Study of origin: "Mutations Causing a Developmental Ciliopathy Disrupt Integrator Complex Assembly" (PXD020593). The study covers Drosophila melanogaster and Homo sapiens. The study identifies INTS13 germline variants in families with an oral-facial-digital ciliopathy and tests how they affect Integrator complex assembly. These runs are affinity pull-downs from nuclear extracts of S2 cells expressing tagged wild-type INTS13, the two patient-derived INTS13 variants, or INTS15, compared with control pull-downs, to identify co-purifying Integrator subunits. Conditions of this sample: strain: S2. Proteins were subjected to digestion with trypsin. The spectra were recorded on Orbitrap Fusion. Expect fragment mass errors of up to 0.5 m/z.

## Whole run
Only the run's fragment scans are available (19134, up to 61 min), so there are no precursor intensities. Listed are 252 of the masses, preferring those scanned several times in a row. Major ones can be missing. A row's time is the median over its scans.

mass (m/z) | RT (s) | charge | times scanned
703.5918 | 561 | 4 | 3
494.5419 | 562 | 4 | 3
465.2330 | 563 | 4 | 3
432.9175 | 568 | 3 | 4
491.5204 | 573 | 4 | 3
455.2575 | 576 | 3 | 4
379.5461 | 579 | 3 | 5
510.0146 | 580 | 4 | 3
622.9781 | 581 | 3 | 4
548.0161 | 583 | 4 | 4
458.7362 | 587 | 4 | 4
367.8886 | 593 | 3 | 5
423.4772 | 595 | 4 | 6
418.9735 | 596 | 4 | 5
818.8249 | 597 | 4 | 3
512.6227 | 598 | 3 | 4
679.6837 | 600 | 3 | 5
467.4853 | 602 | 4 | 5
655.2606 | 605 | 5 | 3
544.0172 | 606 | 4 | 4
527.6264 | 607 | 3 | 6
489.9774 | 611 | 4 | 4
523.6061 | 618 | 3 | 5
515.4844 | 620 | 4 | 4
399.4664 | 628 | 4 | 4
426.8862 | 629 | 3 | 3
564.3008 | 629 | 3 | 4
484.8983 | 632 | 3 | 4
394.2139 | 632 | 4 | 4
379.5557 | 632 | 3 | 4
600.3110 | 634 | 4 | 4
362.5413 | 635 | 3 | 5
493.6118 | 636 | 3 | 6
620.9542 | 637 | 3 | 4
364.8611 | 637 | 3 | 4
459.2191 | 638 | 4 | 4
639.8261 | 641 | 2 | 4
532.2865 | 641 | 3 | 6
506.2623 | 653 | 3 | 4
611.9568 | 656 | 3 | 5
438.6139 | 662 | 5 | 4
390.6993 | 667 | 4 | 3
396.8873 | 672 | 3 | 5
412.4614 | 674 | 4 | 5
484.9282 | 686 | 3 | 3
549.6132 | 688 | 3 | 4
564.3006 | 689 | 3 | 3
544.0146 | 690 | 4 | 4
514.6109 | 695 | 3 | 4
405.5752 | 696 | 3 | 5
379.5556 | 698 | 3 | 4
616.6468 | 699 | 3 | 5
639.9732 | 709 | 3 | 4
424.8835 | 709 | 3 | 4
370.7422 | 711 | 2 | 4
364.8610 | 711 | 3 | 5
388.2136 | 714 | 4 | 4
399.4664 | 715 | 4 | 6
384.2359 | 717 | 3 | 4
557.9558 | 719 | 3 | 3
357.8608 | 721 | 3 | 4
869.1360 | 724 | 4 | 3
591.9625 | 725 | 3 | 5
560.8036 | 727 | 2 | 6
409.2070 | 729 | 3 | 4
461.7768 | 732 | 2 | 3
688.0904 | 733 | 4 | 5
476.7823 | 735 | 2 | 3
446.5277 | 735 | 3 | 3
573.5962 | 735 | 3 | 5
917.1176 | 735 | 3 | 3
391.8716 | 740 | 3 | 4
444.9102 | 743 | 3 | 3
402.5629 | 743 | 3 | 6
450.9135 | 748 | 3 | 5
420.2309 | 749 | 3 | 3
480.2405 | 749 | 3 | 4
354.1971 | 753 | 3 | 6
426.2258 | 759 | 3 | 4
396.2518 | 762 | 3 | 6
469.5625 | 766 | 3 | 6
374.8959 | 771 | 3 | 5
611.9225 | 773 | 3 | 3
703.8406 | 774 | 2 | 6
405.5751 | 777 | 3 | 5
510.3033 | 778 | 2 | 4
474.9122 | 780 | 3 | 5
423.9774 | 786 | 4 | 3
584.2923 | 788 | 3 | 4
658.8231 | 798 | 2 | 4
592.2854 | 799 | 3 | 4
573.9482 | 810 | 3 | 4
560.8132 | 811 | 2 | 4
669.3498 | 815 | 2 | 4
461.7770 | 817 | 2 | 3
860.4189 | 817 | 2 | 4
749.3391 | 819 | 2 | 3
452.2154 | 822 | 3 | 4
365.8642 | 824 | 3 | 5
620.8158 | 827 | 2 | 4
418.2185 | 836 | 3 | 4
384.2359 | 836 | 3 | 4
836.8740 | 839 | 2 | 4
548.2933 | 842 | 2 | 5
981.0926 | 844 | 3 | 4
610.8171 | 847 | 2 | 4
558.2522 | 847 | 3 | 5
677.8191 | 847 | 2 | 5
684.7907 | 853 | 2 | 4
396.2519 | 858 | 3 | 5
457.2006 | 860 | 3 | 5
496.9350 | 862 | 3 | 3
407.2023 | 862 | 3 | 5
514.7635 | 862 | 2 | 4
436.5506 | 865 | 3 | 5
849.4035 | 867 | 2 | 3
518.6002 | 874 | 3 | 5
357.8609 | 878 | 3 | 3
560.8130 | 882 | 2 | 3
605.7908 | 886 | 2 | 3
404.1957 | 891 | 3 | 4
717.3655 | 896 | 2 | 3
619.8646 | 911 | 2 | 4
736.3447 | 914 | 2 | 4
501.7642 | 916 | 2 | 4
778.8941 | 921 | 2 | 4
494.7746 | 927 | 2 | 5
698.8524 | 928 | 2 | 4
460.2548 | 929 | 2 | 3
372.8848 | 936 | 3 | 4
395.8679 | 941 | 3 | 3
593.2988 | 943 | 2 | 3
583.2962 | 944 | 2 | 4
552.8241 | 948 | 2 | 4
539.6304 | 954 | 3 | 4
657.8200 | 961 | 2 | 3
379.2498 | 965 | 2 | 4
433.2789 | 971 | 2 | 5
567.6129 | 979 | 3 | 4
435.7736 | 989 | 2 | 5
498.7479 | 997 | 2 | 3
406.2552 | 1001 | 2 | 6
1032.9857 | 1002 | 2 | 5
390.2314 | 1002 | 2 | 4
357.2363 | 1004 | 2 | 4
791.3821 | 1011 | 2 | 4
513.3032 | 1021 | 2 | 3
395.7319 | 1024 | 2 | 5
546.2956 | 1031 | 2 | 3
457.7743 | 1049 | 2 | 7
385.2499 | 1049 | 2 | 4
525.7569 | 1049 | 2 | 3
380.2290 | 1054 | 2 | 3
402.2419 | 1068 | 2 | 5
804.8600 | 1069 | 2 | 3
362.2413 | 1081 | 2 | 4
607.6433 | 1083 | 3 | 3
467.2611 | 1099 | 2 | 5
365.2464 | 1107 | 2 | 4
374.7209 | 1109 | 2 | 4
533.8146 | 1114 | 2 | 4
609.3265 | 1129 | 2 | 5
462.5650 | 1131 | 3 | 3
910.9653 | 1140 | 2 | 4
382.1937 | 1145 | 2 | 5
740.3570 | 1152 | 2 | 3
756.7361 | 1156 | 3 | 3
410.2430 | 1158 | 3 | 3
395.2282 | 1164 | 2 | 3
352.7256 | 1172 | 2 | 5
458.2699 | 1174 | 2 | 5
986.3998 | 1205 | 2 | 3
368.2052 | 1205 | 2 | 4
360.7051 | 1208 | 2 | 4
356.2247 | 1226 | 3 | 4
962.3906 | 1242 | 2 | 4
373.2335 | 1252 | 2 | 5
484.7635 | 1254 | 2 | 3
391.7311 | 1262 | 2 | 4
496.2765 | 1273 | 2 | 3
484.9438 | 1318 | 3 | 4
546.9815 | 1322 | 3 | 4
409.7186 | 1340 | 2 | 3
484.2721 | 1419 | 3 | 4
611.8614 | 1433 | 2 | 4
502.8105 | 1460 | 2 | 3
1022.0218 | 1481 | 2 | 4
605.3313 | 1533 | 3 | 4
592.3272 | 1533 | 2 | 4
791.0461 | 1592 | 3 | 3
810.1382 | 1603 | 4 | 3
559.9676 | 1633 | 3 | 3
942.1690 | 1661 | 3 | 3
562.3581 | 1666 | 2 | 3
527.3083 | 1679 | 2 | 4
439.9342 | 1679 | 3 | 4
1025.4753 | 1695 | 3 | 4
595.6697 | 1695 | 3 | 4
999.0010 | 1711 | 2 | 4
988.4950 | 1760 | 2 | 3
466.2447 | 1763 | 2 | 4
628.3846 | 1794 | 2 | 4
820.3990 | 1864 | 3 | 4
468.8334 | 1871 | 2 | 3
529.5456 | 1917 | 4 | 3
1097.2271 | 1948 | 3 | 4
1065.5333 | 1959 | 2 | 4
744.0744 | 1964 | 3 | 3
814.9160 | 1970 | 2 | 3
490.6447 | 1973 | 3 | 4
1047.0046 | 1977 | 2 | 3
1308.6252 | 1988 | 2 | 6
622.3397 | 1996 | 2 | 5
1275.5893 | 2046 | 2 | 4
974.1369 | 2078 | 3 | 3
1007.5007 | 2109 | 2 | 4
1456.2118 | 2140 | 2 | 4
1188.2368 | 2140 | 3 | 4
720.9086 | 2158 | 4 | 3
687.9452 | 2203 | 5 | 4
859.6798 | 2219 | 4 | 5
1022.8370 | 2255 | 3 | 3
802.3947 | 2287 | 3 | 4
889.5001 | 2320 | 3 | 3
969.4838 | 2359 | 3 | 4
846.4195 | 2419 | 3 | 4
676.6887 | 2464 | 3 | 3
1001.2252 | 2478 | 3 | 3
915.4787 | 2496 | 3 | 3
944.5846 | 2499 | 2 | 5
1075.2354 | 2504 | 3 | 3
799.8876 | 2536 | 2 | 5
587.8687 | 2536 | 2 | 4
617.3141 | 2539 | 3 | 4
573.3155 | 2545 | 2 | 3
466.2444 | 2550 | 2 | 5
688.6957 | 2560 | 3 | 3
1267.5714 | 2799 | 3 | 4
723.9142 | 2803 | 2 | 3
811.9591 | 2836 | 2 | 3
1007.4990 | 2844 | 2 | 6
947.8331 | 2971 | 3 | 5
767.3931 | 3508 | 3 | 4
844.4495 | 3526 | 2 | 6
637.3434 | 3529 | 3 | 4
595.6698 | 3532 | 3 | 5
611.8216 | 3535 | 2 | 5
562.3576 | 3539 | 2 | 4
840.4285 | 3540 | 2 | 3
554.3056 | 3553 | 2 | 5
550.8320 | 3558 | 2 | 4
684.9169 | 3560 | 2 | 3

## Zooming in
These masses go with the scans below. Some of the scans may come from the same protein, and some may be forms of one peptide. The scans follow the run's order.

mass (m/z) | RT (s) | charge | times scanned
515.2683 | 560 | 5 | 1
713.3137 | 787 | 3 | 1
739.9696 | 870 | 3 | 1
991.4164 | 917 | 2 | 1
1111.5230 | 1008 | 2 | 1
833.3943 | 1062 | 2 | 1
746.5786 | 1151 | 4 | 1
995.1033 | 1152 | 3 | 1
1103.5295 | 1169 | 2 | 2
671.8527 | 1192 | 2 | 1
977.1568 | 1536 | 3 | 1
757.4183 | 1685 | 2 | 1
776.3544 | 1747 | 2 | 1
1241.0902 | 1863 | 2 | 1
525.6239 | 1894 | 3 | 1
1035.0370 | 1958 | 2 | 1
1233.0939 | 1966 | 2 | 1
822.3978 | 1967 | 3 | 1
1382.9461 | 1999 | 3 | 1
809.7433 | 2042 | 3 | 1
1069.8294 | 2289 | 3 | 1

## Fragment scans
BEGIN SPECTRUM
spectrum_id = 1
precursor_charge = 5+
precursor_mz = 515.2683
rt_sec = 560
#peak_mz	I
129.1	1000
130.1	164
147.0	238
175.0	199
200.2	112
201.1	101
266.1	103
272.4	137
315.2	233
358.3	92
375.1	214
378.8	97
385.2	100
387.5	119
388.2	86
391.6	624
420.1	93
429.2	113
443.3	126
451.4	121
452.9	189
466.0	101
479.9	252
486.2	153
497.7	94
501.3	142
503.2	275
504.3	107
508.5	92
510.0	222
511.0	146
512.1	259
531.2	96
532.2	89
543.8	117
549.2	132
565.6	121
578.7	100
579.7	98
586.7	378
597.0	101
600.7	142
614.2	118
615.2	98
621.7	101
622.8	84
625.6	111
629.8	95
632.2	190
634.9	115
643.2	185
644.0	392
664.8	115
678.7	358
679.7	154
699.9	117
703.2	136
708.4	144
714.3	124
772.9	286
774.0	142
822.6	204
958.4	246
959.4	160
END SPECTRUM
Assigned peaks:
mz,ion
147.0,y(1)
315.2,y(3)
443.3,y(4)
958.4,y(9)
479.9,y(9)²⁺
772.9,y(14)²⁺
822.6,y(15)²⁺
129.1,y(1)-H2O
634.9,b(12)-H2O²⁺ or y(12)-H2O²⁺
644.0,y(12)²⁺ or b(12)²⁺
708.4,y(13)²⁺ or b(13)²⁺
959.4,y(9) 13C
Call: KSADKENGVVEEEAKPSTETKPAK (confidence 99%)
From: Recombination repair protein 1 (Rrp1, P27864)

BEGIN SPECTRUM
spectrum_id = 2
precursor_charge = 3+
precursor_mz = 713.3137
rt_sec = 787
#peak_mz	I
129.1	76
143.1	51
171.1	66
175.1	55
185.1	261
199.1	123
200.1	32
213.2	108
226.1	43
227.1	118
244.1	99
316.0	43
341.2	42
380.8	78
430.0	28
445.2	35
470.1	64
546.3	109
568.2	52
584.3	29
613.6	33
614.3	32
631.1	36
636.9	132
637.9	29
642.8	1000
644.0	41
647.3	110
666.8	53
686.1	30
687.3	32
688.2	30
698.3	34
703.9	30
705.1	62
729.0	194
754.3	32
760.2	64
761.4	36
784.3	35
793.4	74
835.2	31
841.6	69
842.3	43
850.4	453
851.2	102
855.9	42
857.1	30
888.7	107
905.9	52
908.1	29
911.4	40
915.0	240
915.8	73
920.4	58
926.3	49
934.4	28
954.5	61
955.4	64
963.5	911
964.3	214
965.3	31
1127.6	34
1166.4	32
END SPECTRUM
Assigned peaks:
mz,ion
175.1,y(1)
445.2,y(4)
546.3,y(10)²⁺
647.3,y(12)²⁺
729.0,y(13)²⁺
793.4,y(14)²⁺
850.4,y(15)²⁺
915.0,y(16)²⁺
963.5,y(17)²⁺
642.8,y(17)³⁺
213.2,b(2)
754.3,b(13)²⁺
614.3,y(6)-NH3
185.1,a(2)
636.9,y(17)-H2O³⁺ or y(17)-NH3³⁺
Call: IVPENEYSDSEDEGEGGRR (confidence 99%)
From: Histone deacetylase HDAC1 (HDAC1, Q94517)

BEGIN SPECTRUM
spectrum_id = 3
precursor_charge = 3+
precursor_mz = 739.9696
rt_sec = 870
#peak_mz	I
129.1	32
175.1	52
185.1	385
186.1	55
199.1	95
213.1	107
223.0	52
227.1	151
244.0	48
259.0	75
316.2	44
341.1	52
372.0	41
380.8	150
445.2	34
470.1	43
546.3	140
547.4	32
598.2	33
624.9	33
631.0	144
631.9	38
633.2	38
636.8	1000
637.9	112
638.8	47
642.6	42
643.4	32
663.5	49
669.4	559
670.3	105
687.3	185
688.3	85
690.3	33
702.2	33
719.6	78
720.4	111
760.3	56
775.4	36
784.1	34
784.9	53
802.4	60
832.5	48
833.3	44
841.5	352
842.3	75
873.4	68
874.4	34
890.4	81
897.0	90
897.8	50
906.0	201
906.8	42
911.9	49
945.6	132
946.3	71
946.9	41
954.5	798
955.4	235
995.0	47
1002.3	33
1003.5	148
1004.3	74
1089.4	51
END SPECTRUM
Against scan 2, this peptide measures about 79.97 Da heavier. Recurring here: scan 2's b(2), y(1), y(4) and y(10)²⁺. Moved by the same mass, divided by the ion's charge: scan 2's y(12)²⁺ to 687.3, y(15)²⁺ to 890.4, y(17)²⁺ to 1003.5, y(17)³⁺ to 669.4.
Assigned peaks:
mz,ion
175.1,y(1)
445.2,y(4)
380.8,y(7)²⁺
546.3,y(10)²⁺
687.3,y(12)²⁺
890.4,y(15)²⁺
1003.5,y(17)²⁺
669.4,y(17)³⁺
213.1,b(2)
841.5,y(15)-H3PO4²⁺
906.0,y(16)-H3PO4²⁺
185.1,a(2)
631.0,y(16)-H2O³⁺ or y(6)
636.8,y(17)-H3PO4³⁺ or y(16)³⁺
954.5,y(17)-H3PO4²⁺ or y(16)²⁺
Call: IVPENEYS(+79.97)DSEDEGEGGRR (confidence 90%)
From: Histone deacetylase HDAC1 (HDAC1, Q94517)

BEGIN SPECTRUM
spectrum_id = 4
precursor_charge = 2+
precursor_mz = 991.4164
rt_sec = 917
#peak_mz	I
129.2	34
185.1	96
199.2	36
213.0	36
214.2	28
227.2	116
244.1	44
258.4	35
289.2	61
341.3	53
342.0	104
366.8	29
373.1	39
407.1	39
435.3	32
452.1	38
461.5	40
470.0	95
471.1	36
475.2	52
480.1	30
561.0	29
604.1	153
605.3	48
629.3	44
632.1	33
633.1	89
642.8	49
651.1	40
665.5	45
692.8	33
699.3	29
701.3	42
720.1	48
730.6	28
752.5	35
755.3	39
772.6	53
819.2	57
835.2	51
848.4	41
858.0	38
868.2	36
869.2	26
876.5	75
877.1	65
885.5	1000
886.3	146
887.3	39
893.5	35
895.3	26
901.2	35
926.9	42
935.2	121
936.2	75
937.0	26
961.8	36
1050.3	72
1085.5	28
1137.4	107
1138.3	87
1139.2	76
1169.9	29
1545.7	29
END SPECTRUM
Compared with scan 2, the neutral mass is about 156.10 Da lighter. The peaks in common include that scan's b(2). Moved by the same mass, divided by the ion's charge: that scan's y(4) to 289.2 (y(3) here), y(17)²⁺ to 885.5 (y(16)²⁺ here).
Assigned peaks:
mz,ion
289.2,y(3)
475.2,y(5)
604.1,y(6)
848.4,y(8)
935.2,y(9)
1050.3,y(10)
1137.4,y(11)
885.5,y(16)²⁺
213.0,b(2)
701.3,y(7)-H2O
185.1,a(2)
936.2,y(9) 13C
1138.3,y(11) 13C
Call: IVPENEYSDSEDEGEGGR (confidence 99%)
From: Histone deacetylase HDAC1 (HDAC1, Q94517)

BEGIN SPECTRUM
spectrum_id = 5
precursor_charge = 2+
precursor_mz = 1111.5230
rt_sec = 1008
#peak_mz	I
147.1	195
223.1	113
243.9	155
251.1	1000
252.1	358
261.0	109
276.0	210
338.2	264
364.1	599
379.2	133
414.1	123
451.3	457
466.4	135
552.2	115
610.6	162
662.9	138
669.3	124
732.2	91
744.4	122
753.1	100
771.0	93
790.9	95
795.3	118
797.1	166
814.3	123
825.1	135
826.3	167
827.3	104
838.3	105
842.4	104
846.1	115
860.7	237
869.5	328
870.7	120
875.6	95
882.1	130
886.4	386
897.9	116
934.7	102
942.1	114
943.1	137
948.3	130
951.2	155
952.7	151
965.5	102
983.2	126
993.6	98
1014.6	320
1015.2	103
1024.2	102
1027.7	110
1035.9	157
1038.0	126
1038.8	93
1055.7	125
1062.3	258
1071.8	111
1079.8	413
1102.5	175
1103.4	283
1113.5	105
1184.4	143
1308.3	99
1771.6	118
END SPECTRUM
Assigned peaks:
mz,ion
147.1,y(1)
276.0,y(2)
552.2,y(4)
869.5,y(7)
983.2,y(8)
1771.6,y(15)
886.4,y(15)²⁺
251.1,b(2)
364.1,b(3)
451.3,b(4)
732.2,b(7)-NH3
223.1,a(2)
1102.5,p-H2O²⁺
Call: LHISPSNM(+15.99)TNQNTSEYLEK (confidence 99%)
From: Histone deacetylase HDAC1 (HDAC1, Q94517)

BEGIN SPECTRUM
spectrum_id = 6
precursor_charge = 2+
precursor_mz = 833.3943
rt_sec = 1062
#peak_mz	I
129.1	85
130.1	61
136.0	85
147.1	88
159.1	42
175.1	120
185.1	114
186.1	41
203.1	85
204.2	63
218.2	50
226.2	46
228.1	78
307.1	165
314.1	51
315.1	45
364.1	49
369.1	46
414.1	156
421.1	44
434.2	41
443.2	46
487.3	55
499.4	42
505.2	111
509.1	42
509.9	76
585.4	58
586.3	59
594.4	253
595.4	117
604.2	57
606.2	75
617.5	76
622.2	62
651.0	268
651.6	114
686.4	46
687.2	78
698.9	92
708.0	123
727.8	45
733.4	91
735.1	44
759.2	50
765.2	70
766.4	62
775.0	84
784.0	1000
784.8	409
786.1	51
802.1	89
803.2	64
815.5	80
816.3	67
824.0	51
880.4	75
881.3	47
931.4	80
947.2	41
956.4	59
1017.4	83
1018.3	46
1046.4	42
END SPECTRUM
Assigned peaks:
mz,ion
147.1,y(1)
434.2,y(4)
505.2,y(5)
604.2,y(6)
733.4,y(7)
931.4,y(9)
1046.4,y(10)
203.1,b(2)
129.1,y(1)-H2O
487.3,y(5)-H2O
586.3,y(6)-H2O
815.5,y(8)-NH3
185.1,b(2)-H2O
314.1,b(3)-H2O
175.1,a(2)
Call: TTESSNDVVEVATEGK (confidence 99%)
From: LD45254p (anon-WO0118547.398, Q9V9U3)

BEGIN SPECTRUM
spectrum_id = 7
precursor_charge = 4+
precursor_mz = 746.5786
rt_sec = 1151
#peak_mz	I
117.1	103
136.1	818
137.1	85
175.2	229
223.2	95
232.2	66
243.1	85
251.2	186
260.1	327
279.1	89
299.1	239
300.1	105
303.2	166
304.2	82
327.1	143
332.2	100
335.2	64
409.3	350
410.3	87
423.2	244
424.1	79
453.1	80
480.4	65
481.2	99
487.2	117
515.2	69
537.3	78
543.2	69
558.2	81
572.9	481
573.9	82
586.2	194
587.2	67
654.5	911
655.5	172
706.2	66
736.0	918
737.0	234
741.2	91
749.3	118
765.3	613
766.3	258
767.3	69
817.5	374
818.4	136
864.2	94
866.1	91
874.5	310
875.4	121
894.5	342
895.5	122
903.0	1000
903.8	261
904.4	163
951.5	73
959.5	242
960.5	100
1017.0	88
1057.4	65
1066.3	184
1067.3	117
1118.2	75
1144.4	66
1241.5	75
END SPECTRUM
Assigned peaks:
mz,ion
175.2,y(1)
409.3,y(3)
537.3,y(4)
335.2,y(5)²⁺
765.3,y(6)
959.5,y(8)
480.4,y(8)²⁺
1144.4,y(10)
572.9,y(10)²⁺
654.5,y(11)²⁺
736.0,y(12)²⁺
817.5,y(13)²⁺
874.5,y(14)²⁺
903.0,y(15)²⁺
1017.0,y(17)²⁺
1118.2,y(19)²⁺
260.1,b(2)
423.2,b(3)
586.2,b(4)
749.3,b(5)
864.2,b(6)
951.5,b(7)
1066.3,b(8)
232.2,a(2)
558.2,a(4)
136.1,imm Y
410.3,y(3) 13C
424.1,b(3) 13C
587.2,b(4) 13C
766.3,y(6) 13C
960.5,y(8) 13C
1067.3,b(8) 13C
Call: VC(+57.02)YYYDSDIGNYYYGQGHPMKPHR (confidence 99%)
From: Histone deacetylase HDAC1 (HDAC1, Q94517)

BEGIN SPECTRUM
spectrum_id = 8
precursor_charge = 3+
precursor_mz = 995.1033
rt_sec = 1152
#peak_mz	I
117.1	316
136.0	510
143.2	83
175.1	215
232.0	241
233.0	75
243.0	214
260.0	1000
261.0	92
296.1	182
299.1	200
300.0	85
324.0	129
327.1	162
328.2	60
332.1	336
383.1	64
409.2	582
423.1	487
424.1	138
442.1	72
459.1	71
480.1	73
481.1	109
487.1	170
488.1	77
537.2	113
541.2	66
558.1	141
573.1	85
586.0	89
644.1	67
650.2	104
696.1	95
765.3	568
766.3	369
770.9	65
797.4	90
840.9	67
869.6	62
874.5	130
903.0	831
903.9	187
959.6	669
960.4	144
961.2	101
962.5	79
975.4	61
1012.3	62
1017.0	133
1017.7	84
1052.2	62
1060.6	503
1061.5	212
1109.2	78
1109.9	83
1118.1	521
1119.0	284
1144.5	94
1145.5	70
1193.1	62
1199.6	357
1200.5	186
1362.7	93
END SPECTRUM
Same neutral mass as scan 7, in a different charge state and at about the same time. The peaks in common include scan 7's y(4), y(6), y(8)²⁺, y(10), y(14)²⁺, y(15)²⁺, y(17)²⁺ and y(19)²⁺.
Assigned peaks:
mz,ion
175.1,y(1)
409.2,y(3)
537.2,y(4)
765.3,y(6)
383.1,y(6)²⁺
480.1,y(8)²⁺
1144.5,y(10)
874.5,y(14)²⁺
903.0,y(15)²⁺
1017.0,y(17)²⁺
1060.6,y(18)²⁺
1118.1,y(19)²⁺
1199.6,y(20)²⁺
1362.7,y(22)²⁺
260.0,b(2)
423.1,b(3)
1109.9,b(18)²⁺
243.0,b(2)-NH3
232.0,a(2)
959.6,y(16)²⁺ or y(8)
136.0,imm Y
424.1,b(3) 13C
1145.5,y(10) 13C
Call: VC(+57.02)YYYDSDIGNYYYGQGHPMKPHR (confidence 99%)
From: Histone deacetylase HDAC1 (HDAC1, Q94517)

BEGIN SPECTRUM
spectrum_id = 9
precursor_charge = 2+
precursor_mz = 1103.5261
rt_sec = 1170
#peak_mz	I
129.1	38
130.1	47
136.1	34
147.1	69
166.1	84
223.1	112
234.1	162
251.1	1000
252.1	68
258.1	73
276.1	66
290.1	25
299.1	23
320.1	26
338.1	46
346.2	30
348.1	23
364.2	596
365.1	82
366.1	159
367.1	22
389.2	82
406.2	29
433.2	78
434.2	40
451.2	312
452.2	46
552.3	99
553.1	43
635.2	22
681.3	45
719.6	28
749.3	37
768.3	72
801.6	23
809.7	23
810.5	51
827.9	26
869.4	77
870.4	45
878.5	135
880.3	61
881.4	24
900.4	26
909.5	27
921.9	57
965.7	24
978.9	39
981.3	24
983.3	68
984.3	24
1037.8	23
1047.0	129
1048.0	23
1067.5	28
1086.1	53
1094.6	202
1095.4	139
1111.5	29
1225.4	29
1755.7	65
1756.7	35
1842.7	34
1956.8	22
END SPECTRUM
Against scan 5, this peptide measures about 15.99 Da lighter. Shared peaks include that scan's b(2), b(3), b(4), y(1), y(2), y(4), y(7) and y(8). Moved by the same mass, divided by the ion's charge: that scan's y(15) to 1755.7, y(15)²⁺ to 878.5.
Assigned peaks:
mz,ion
147.1,y(1)
276.1,y(2)
389.2,y(3)
552.3,y(4)
681.3,y(5)
768.3,y(6)
869.4,y(7)
983.3,y(8)
1111.5,y(9)
1225.4,y(10)
1755.7,y(15)
878.5,y(15)²⁺
1842.7,y(16)
921.9,y(16)²⁺
1047.0,y(18)²⁺
251.1,b(2)
364.2,b(3)
451.2,b(4)
635.2,b(6)
749.3,b(7)
880.3,b(8)
981.3,b(9)
1095.4,b(10)
129.1,y(1)-H2O
130.1,y(1)-NH3
258.1,y(2)-H2O
234.1,b(2)-NH3
346.2,b(3)-H2O
433.2,b(4)-H2O
223.1,a(2)
1067.5,a(10)
1094.6,p-H2O²⁺
136.1,imm Y
365.1,b(3) 13C
452.2,b(4) 13C
553.1,y(4) 13C
870.4,y(7) 13C
881.4,b(8) 13C
984.3,y(8) 13C
1756.7,y(15) 13C
Call: LHISPSNMTNQNTSEYLEK (confidence 99%)
From: Histone deacetylase HDAC1 (HDAC1, Q94517)

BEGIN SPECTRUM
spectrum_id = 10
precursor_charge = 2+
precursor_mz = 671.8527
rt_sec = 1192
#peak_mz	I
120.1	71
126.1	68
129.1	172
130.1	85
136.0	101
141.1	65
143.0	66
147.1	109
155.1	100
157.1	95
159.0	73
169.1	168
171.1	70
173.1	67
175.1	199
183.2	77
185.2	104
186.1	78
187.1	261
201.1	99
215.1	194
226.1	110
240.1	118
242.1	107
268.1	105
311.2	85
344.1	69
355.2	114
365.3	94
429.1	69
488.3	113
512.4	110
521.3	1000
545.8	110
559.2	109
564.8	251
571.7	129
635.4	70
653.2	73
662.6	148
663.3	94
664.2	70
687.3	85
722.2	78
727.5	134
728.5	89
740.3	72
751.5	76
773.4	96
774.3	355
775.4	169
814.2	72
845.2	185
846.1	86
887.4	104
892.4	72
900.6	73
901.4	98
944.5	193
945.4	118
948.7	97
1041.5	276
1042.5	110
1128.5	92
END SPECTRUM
Assigned peaks:
mz,ion
175.1,y(1)
488.3,y(4)
559.2,y(5)
687.3,y(6)
344.1,y(6)²⁺
774.3,y(7)
887.4,y(8)
944.5,y(9)
1041.5,y(10)
521.3,y(10)²⁺
1128.5,y(11)
564.8,y(11)²⁺
215.1,b(2)
157.1,y(1)-H2O
187.1,a(2)
775.4,y(7) 13C
945.4,y(9) 13C
1042.5,y(10) 13C
Call: DVSPGISQAEIAR (confidence 50%) / DVSPGLSQAEIAR (confidence 50%)
Leucine and isoleucine cannot be told apart here.
From: RE49814p (CG18004-RA, C6SV52)

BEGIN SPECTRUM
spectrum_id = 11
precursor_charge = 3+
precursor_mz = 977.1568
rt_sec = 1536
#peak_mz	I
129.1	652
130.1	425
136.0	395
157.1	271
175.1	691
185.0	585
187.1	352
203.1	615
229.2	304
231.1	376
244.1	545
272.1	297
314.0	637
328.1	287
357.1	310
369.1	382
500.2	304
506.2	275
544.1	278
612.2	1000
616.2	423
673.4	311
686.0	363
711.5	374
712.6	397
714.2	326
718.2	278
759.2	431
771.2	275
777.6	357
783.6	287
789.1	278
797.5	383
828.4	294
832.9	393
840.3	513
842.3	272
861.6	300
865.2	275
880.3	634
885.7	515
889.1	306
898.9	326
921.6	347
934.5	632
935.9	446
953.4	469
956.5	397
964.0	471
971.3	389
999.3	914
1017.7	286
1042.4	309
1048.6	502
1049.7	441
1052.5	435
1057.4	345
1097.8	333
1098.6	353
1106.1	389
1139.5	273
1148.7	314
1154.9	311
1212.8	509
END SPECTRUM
Assigned peaks:
mz,ion
244.1,y(2)
612.2,y(6)
711.5,y(7)
840.3,y(8)
953.4,y(9)
1052.5,y(10)
934.5,y(18)²⁺
999.3,y(19)²⁺
1048.6,y(20)²⁺
1212.8,y(23)²⁺
203.1,b(2)
506.2,b(5)
889.1,b(17)²⁺
129.1,y(1)-H2O
718.2,b(7)-NH3
175.1,a(2)
971.3,p-H2O³⁺
Call: TTESSNDVVEVATEGKETVLEVPAAEPK (confidence 99%)
From: LD45254p (anon-WO0118547.398, Q9V9U3)

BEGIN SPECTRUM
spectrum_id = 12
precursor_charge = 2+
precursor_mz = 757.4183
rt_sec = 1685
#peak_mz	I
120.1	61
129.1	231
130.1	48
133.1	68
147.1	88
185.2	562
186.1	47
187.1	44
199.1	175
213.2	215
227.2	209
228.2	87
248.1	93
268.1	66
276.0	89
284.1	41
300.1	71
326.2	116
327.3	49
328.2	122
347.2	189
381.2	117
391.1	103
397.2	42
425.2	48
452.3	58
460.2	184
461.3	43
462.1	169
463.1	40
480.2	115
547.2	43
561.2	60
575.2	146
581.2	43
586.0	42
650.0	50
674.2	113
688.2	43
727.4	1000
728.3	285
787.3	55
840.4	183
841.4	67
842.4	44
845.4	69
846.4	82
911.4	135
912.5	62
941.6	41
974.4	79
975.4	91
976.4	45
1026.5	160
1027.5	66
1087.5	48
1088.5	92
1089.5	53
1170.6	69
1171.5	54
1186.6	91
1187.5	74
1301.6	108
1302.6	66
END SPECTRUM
Assigned peaks:
mz,ion
147.1,y(1)
248.1,y(2)
347.2,y(3)
460.2,y(4)
727.4,y(7)
840.4,y(8)
911.4,y(9)
1026.5,y(10)
1186.6,y(11)
1301.6,y(12)
213.2,b(2)
328.2,b(3)
674.2,b(6)
787.3,b(7)
185.2,a(2)
300.1,a(3)
575.2,a(5)
461.3,y(4) 13C
728.3,y(7) 13C
841.4,y(8) 13C
912.5,y(9) 13C
1027.5,y(10) 13C
1187.5,y(11) 13C
1302.6,y(12) 13C
Call: VIDC(+57.02)DALPGILVTK (confidence 99%)
From: IP09819p (Dmel\CG15602, Q4QQ70)

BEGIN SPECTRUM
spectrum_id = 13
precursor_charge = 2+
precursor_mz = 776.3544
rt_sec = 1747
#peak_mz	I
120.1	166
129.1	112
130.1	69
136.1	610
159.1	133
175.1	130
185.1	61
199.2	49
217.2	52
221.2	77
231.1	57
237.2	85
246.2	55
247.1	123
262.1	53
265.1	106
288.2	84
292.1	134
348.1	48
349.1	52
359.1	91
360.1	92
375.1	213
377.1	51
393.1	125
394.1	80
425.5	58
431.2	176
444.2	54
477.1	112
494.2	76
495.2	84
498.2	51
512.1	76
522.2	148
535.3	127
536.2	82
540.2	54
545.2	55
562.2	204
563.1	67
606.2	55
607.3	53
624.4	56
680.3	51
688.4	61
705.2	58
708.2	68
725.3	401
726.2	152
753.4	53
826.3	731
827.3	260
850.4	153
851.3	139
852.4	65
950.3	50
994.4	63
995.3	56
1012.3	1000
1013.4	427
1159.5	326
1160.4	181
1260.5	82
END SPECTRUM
Assigned peaks:
mz,ion
175.1,y(1)
246.2,y(2)
360.1,y(3)
431.2,y(4)
562.2,y(5)
725.3,y(6)
826.3,y(7)
1012.3,y(8)
1159.5,y(9)
1260.5,y(10)
129.1,b(2)
292.1,b(3)
393.1,b(4)
540.2,b(5)
545.2,y(5)-NH3
994.4,y(8)-H2O
375.1,b(4)-H2O
522.2,b(5)-H2O
512.1,a(5)
120.1,imm F
136.1,imm Y
159.1,imm W
563.1,y(5) 13C
1013.4,y(8) 13C
1160.4,y(9) 13C
Call: GAYTFWTYMANAR (confidence 99%)
From: Recombination repair protein 1 (Rrp1, P27864)

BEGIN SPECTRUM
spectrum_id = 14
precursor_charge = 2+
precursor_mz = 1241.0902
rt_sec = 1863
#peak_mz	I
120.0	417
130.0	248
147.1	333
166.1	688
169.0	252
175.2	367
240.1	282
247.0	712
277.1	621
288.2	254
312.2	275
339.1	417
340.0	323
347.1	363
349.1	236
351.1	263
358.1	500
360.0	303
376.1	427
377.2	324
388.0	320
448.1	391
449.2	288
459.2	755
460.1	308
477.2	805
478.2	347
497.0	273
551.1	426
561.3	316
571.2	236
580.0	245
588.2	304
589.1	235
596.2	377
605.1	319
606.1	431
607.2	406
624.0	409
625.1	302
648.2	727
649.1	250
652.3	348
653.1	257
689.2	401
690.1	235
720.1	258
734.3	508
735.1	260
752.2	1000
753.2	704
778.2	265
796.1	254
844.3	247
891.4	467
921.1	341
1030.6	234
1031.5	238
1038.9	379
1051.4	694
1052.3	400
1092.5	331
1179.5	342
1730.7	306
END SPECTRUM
Assigned peaks:
mz,ion
175.2,y(1)
347.1,y(3)
448.1,y(4)
561.3,y(5)
648.2,y(6)
891.4,y(9)
1051.4,y(10)
1179.5,y(11)
247.0,b(2)
376.1,b(3)
477.2,b(4)
752.2,b(6)
358.1,b(3)-H2O
459.2,b(4)-H2O
606.1,b(5)-H2O
734.3,b(6)-H2O
596.2,a(5)
120.0,imm F
460.1,b(4)-H2O 13C
478.2,b(4) 13C
649.1,y(6) 13C
1052.3,y(10) 13C
Call: VM(+15.99)ETFQPAAVVLQC(+57.02)GADSLTGDR (confidence 99%)
From: Histone deacetylase HDAC1 (HDAC1, Q94517)

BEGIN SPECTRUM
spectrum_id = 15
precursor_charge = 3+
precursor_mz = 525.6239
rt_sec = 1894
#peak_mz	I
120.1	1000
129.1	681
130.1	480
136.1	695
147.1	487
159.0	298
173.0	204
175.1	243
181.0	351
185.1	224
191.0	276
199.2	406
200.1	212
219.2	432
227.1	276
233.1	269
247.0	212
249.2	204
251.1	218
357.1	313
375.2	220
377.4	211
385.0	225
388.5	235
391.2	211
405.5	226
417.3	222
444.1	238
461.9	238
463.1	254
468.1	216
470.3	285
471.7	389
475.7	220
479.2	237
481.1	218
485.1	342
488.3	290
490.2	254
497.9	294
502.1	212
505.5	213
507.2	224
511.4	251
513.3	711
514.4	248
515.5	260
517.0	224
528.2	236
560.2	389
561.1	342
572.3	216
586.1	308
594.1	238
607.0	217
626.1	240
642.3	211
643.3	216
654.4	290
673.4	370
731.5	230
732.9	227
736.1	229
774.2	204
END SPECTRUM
Assigned peaks:
mz,ion
147.1,y(1)
470.3,y(4)
488.3,b(5)
129.1,y(1)-H2O
173.0,a(2)
120.1,imm F
136.1,imm Y
Call: SLATDGHIYFPLLK (confidence 90%)
From: FI18761p1 (sgg-RD, H5V852)

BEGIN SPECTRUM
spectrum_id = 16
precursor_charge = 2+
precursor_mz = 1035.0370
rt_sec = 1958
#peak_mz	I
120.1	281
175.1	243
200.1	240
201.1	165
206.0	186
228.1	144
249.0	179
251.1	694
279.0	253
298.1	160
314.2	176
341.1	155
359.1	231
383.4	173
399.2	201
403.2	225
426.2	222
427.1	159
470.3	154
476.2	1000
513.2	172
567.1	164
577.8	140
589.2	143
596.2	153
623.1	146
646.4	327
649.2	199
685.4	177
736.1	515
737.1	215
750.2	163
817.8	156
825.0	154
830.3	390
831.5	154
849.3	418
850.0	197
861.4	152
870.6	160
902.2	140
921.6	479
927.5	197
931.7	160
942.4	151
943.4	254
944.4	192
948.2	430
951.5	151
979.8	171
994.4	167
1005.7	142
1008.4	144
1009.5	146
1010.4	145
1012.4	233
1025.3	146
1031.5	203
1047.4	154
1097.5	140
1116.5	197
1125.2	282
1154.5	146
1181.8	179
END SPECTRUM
Assigned peaks:
mz,ion
175.1,y(1)
476.2,y(4)
589.2,y(5)
646.4,y(6)
830.3,y(8)
943.4,y(9)
921.6,y(18)²⁺
228.1,b(2)
200.1,a(2)
120.1,imm F
831.5,y(8) 13C
944.4,y(9) 13C
Call: NIPNESGEADVIALGIPFGR (confidence 90%)
From: Hephaestus, isoform Y (heph, A0A0B4K6W9)

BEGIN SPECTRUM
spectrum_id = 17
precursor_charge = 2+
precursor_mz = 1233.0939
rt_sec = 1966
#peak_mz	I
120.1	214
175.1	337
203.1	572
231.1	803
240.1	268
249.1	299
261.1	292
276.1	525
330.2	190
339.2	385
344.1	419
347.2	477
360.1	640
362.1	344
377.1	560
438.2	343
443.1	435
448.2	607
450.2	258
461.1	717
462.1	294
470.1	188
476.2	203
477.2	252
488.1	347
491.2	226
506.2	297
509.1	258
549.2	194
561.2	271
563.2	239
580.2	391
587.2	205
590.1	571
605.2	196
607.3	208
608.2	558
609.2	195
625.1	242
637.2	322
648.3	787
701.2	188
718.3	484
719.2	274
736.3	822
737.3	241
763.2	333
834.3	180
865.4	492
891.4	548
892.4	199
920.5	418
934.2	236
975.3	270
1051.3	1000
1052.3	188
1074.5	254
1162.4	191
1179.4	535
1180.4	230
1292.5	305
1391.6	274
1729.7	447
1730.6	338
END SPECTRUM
Against scan 14, this peptide measures about 15.99 Da lighter. Shared peaks include that scan's y(1), y(3), y(4), y(5), y(6), y(9), y(10) and y(11). Shifted by that mass: scan 14's b(2) to 231.1, b(3) to 360.1, b(4) to 461.1, b(6) to 736.3.
Assigned peaks:
mz,ion
175.1,y(1)
347.2,y(3)
448.2,y(4)
561.2,y(5)
648.3,y(6)
763.2,y(7)
834.3,y(8)
891.4,y(9)
1051.3,y(10)
1179.4,y(11)
1292.5,y(12)
1391.6,y(13)
1729.7,y(17)
865.4,y(17)²⁺
231.1,b(2)
360.1,b(3)
461.1,b(4)
608.2,b(5)
736.3,b(6)
975.3,b(9)
1074.5,b(10)
330.2,y(3)-NH3
1162.4,y(11)-NH3
443.1,b(4)-H2O
718.3,b(6)-H2O
203.1,a(2)
580.2,a(5)
590.1,y(11)²⁺ or b(5)-H2O
120.1,imm F
462.1,b(4) 13C
609.2,b(5) 13C
737.3,b(6) 13C
892.4,y(9) 13C
1052.3,y(10) 13C
1180.4,y(11) 13C
1730.6,y(17) 13C
Call: VMETFQPAAVVLQC(+57.02)GADSLTGDR (confidence 99%)
From: Histone deacetylase HDAC1 (HDAC1, Q94517)

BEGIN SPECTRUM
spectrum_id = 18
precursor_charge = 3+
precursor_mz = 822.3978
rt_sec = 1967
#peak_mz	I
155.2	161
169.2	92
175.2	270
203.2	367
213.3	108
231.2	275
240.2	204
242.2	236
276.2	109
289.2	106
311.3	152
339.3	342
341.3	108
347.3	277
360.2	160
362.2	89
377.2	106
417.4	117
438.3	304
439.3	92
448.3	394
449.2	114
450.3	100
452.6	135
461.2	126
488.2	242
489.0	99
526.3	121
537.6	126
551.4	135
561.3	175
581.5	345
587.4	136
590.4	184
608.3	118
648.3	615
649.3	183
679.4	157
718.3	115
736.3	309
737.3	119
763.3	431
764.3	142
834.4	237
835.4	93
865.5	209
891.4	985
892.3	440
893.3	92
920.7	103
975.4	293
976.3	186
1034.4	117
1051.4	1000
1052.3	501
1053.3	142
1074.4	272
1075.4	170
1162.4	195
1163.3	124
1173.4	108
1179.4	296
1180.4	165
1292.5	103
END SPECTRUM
The same neutral mass as scan 17, in a different charge state and at about the same time. Shared peaks include that scan's y(6), y(7), y(8), y(9), y(10), y(11), y(12) and y(17)²⁺.
Assigned peaks:
mz,ion
175.2,y(1)
347.3,y(3)
448.3,y(4)
561.3,y(5)
648.3,y(6)
763.3,y(7)
834.4,y(8)
891.4,y(9)
1051.4,y(10)
526.3,y(10)²⁺
1179.4,y(11)
1292.5,y(12)
865.5,y(17)²⁺
231.2,b(2)
360.2,b(3)
461.2,b(4)
608.3,b(5)
736.3,b(6)
975.4,b(9)
1074.4,b(10)
1173.4,b(11)
587.4,b(11)²⁺
1034.4,y(10)-NH3
581.5,y(11)-H2O²⁺
718.3,b(6)-H2O
203.2,a(2)
590.4,y(11)²⁺ or b(5)-H2O
449.2,y(4) 13C
649.3,y(6) 13C
737.3,b(6) 13C
764.3,y(7) 13C
835.4,y(8) 13C
892.3,y(9) 13C
976.3,b(9) 13C
1052.3,y(10) 13C
1075.4,b(10) 13C
1180.4,y(11) 13C
Call: VMETFQPAAVVLQC(+57.02)GADSLTGDR (confidence 99%)
From: Histone deacetylase HDAC1 (HDAC1, Q94517)

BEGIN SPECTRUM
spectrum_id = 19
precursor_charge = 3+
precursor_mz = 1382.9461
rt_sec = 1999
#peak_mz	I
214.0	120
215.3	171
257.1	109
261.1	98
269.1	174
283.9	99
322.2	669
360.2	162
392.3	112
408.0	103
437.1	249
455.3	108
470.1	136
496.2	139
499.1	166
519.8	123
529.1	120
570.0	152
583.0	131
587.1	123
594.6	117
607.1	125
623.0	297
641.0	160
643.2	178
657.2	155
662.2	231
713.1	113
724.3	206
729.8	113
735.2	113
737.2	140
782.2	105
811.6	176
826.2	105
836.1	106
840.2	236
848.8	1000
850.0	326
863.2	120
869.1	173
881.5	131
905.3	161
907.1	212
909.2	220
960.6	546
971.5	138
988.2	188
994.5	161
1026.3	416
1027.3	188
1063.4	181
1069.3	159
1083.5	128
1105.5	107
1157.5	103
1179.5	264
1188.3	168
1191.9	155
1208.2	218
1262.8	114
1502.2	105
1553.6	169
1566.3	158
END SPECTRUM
Assigned peaks:
mz,ion
322.2,y(2)
623.0,y(5)
1026.3,y(8)
848.8,y(13)²⁺
905.3,y(14)²⁺
1262.8,y(21)²⁺
869.1,b(8)
1069.3,b(10)
1105.5,b(21)²⁺
735.2,y(6)-NH3
496.2,a(5)
437.1,y(3) or b(4)
1027.3,y(8) 13C
Call: LPEPSESEISPINTESPGNTEELPWC(+57.02)NIC(+57.02)NEDADFR (confidence 90%)
From: IP09819p (Dmel\CG15602, Q4QQ70)

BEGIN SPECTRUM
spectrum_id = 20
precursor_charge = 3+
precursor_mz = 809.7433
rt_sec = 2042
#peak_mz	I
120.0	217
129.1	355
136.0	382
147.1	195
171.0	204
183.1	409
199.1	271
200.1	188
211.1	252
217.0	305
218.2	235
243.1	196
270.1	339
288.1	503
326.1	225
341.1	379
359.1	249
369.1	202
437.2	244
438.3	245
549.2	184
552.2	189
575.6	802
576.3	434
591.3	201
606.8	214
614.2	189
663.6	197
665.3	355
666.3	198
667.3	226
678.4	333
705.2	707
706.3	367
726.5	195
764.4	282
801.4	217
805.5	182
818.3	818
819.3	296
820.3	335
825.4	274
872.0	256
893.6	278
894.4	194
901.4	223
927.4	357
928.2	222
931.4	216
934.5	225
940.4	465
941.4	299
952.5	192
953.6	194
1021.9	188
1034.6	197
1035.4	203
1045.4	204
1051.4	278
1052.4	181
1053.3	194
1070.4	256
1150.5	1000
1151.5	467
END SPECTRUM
Assigned peaks:
mz,ion
591.3,y(5)
705.2,y(6)
818.3,y(7)
931.4,y(8)
1045.4,y(9)
665.3,y(12)²⁺
1035.4,y(19)²⁺
1070.4,y(20)²⁺
217.0,b(2)
288.1,b(3)
359.1,b(4)
606.8,b(12)²⁺
663.6,b(13)²⁺
805.5,b(16)²⁺
801.4,y(7)-NH3
199.1,b(2)-H2O
270.1,b(3)-H2O
341.1,b(4)-H2O
120.0,imm F
706.3,y(6) 13C
819.3,y(7) 13C
Call: TDAAALLHTFGNLGNIINASEER (confidence 99%)
From: DNA excision repair protein ERCC-1 (Ercc1, Q7KMG7)

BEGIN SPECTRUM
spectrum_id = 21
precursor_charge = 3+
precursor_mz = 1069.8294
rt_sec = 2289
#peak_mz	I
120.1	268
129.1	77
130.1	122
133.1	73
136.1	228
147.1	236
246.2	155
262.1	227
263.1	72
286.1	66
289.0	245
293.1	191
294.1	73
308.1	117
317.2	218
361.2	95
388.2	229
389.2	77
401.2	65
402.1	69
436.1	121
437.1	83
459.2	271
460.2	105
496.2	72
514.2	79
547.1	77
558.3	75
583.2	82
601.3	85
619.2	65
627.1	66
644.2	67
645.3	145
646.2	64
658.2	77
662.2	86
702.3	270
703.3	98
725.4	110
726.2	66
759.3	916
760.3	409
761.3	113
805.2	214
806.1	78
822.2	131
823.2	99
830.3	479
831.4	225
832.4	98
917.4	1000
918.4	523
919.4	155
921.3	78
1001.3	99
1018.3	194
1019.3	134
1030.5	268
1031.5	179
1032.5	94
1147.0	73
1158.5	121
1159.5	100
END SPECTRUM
Assigned peaks:
mz,ion
147.1,y(1)
246.2,y(2)
317.2,y(3)
388.2,y(4)
459.2,y(5)
558.3,y(6)
645.3,y(7)
702.3,y(8)
759.3,y(9)
830.3,y(10)
917.4,y(11)
1030.5,y(12)
1158.5,y(13)
262.1,b(2)
361.2,b(3)
547.1,b(5)
662.2,b(6)
822.2,b(7)
1018.3,b(9)
129.1,y(1)-H2O
130.1,y(1)-NH3
401.2,b(4)-NH3
644.2,b(6)-H2O
805.2,b(7)-NH3
1001.3,b(9)-NH3
120.1,imm F
136.1,imm Y
389.2,y(4) 13C
460.2,y(5) 13C
646.2,y(7) 13C
703.3,y(8) 13C
760.3,y(9) 13C
806.1,b(7)-NH3 13C
831.4,y(10) 13C
918.4,y(11) 13C
1019.3,b(9) 13C
1031.5,y(12) 13C
1159.5,y(13) 13C
Call: FNVGEDC(+57.02)PVFDGLYEFC(+57.02)QLSAGGSVAAAVK (confidence 99%)
From: Histone deacetylase HDAC1 (HDAC1, Q94517)

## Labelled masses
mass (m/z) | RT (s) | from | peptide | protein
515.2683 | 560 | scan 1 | KSADKENGVVEEEAKPSTETKPAK | Rrp1
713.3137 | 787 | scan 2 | IVPENEYSDSEDEGEGGRR | HDAC1
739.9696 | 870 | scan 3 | IVPENEYS(+79.97)DSEDEGEGGRR | HDAC1
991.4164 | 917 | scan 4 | IVPENEYSDSEDEGEGGR | HDAC1
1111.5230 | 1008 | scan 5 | LHISPSNM(+15.99)TNQNTSEYLEK | HDAC1
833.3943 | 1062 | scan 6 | TTESSNDVVEVATEGK | LD45254p (Q9V9U3)
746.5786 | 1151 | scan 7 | VC(+57.02)YYYDSDIGNYYYGQGHPMKPHR | HDAC1
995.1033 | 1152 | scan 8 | VC(+57.02)YYYDSDIGNYYYGQGHPMKPHR | HDAC1
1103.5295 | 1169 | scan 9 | LHISPSNMTNQNTSEYLEK | HDAC1
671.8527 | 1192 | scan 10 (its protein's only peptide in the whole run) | DVSPGISQAEIAR (I or L uncertain) | RE49814p (C6SV52) (rests on one peptide)
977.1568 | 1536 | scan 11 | TTESSNDVVEVATEGKETVLEVPAAEPK | LD45254p (Q9V9U3)
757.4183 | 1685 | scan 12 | VIDC(+57.02)DALPGILVTK | IP09819p (Q4QQ70)
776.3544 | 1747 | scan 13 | GAYTFWTYMANAR | Rrp1
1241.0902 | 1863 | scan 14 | VM(+15.99)ETFQPAAVVLQC(+57.02)GADSLTGDR | HDAC1
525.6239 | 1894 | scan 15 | SLATDGHIYFPLLK | sgg-RD
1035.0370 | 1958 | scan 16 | NIPNESGEADVIALGIPFGR | heph
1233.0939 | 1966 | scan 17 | VMETFQPAAVVLQC(+57.02)GADSLTGDR | HDAC1
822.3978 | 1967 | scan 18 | VMETFQPAAVVLQC(+57.02)GADSLTGDR | HDAC1
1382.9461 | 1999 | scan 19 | LPEPSESEISPINTESPGNTEELPWC(+57.02)NIC(+57.02)NEDADFR | IP09819p (Q4QQ70)
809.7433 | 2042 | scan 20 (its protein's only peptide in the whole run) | TDAAALLHTFGNLGNIINASEER | Ercc1 (rests on one peptide)
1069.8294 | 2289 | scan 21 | FNVGEDC(+57.02)PVFDGLYEFC(+57.02)QLSAGGSVAAAVK | HDAC1

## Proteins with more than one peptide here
- Scans 1 and 13: 2 peptides of Recombination repair protein 1 (Rrp1, P27864). These scans cover residues 326-349 and 623-635 of its 679 residues.
- Scans 2, 3, 4, 5, 7, 8, 9, 14, 17, 18 and 21: 6 peptides of Histone deacetylase HDAC1 (HDAC1, Q94517). These scans cover residues 9-32, 92-121, 246-268, 341-359 and 412-430 of its 521 residues.
- Scans 6 and 11: 2 peptides of LD45254p (anon-WO0118547.398, Q9V9U3). These scans cover residues 336-363 of its 489 residues.
- Scans 12 and 19: 2 peptides of IP09819p (Dmel\CG15602, Q4QQ70). These scans cover residues 67-80 and 264-299 of its 342 residues.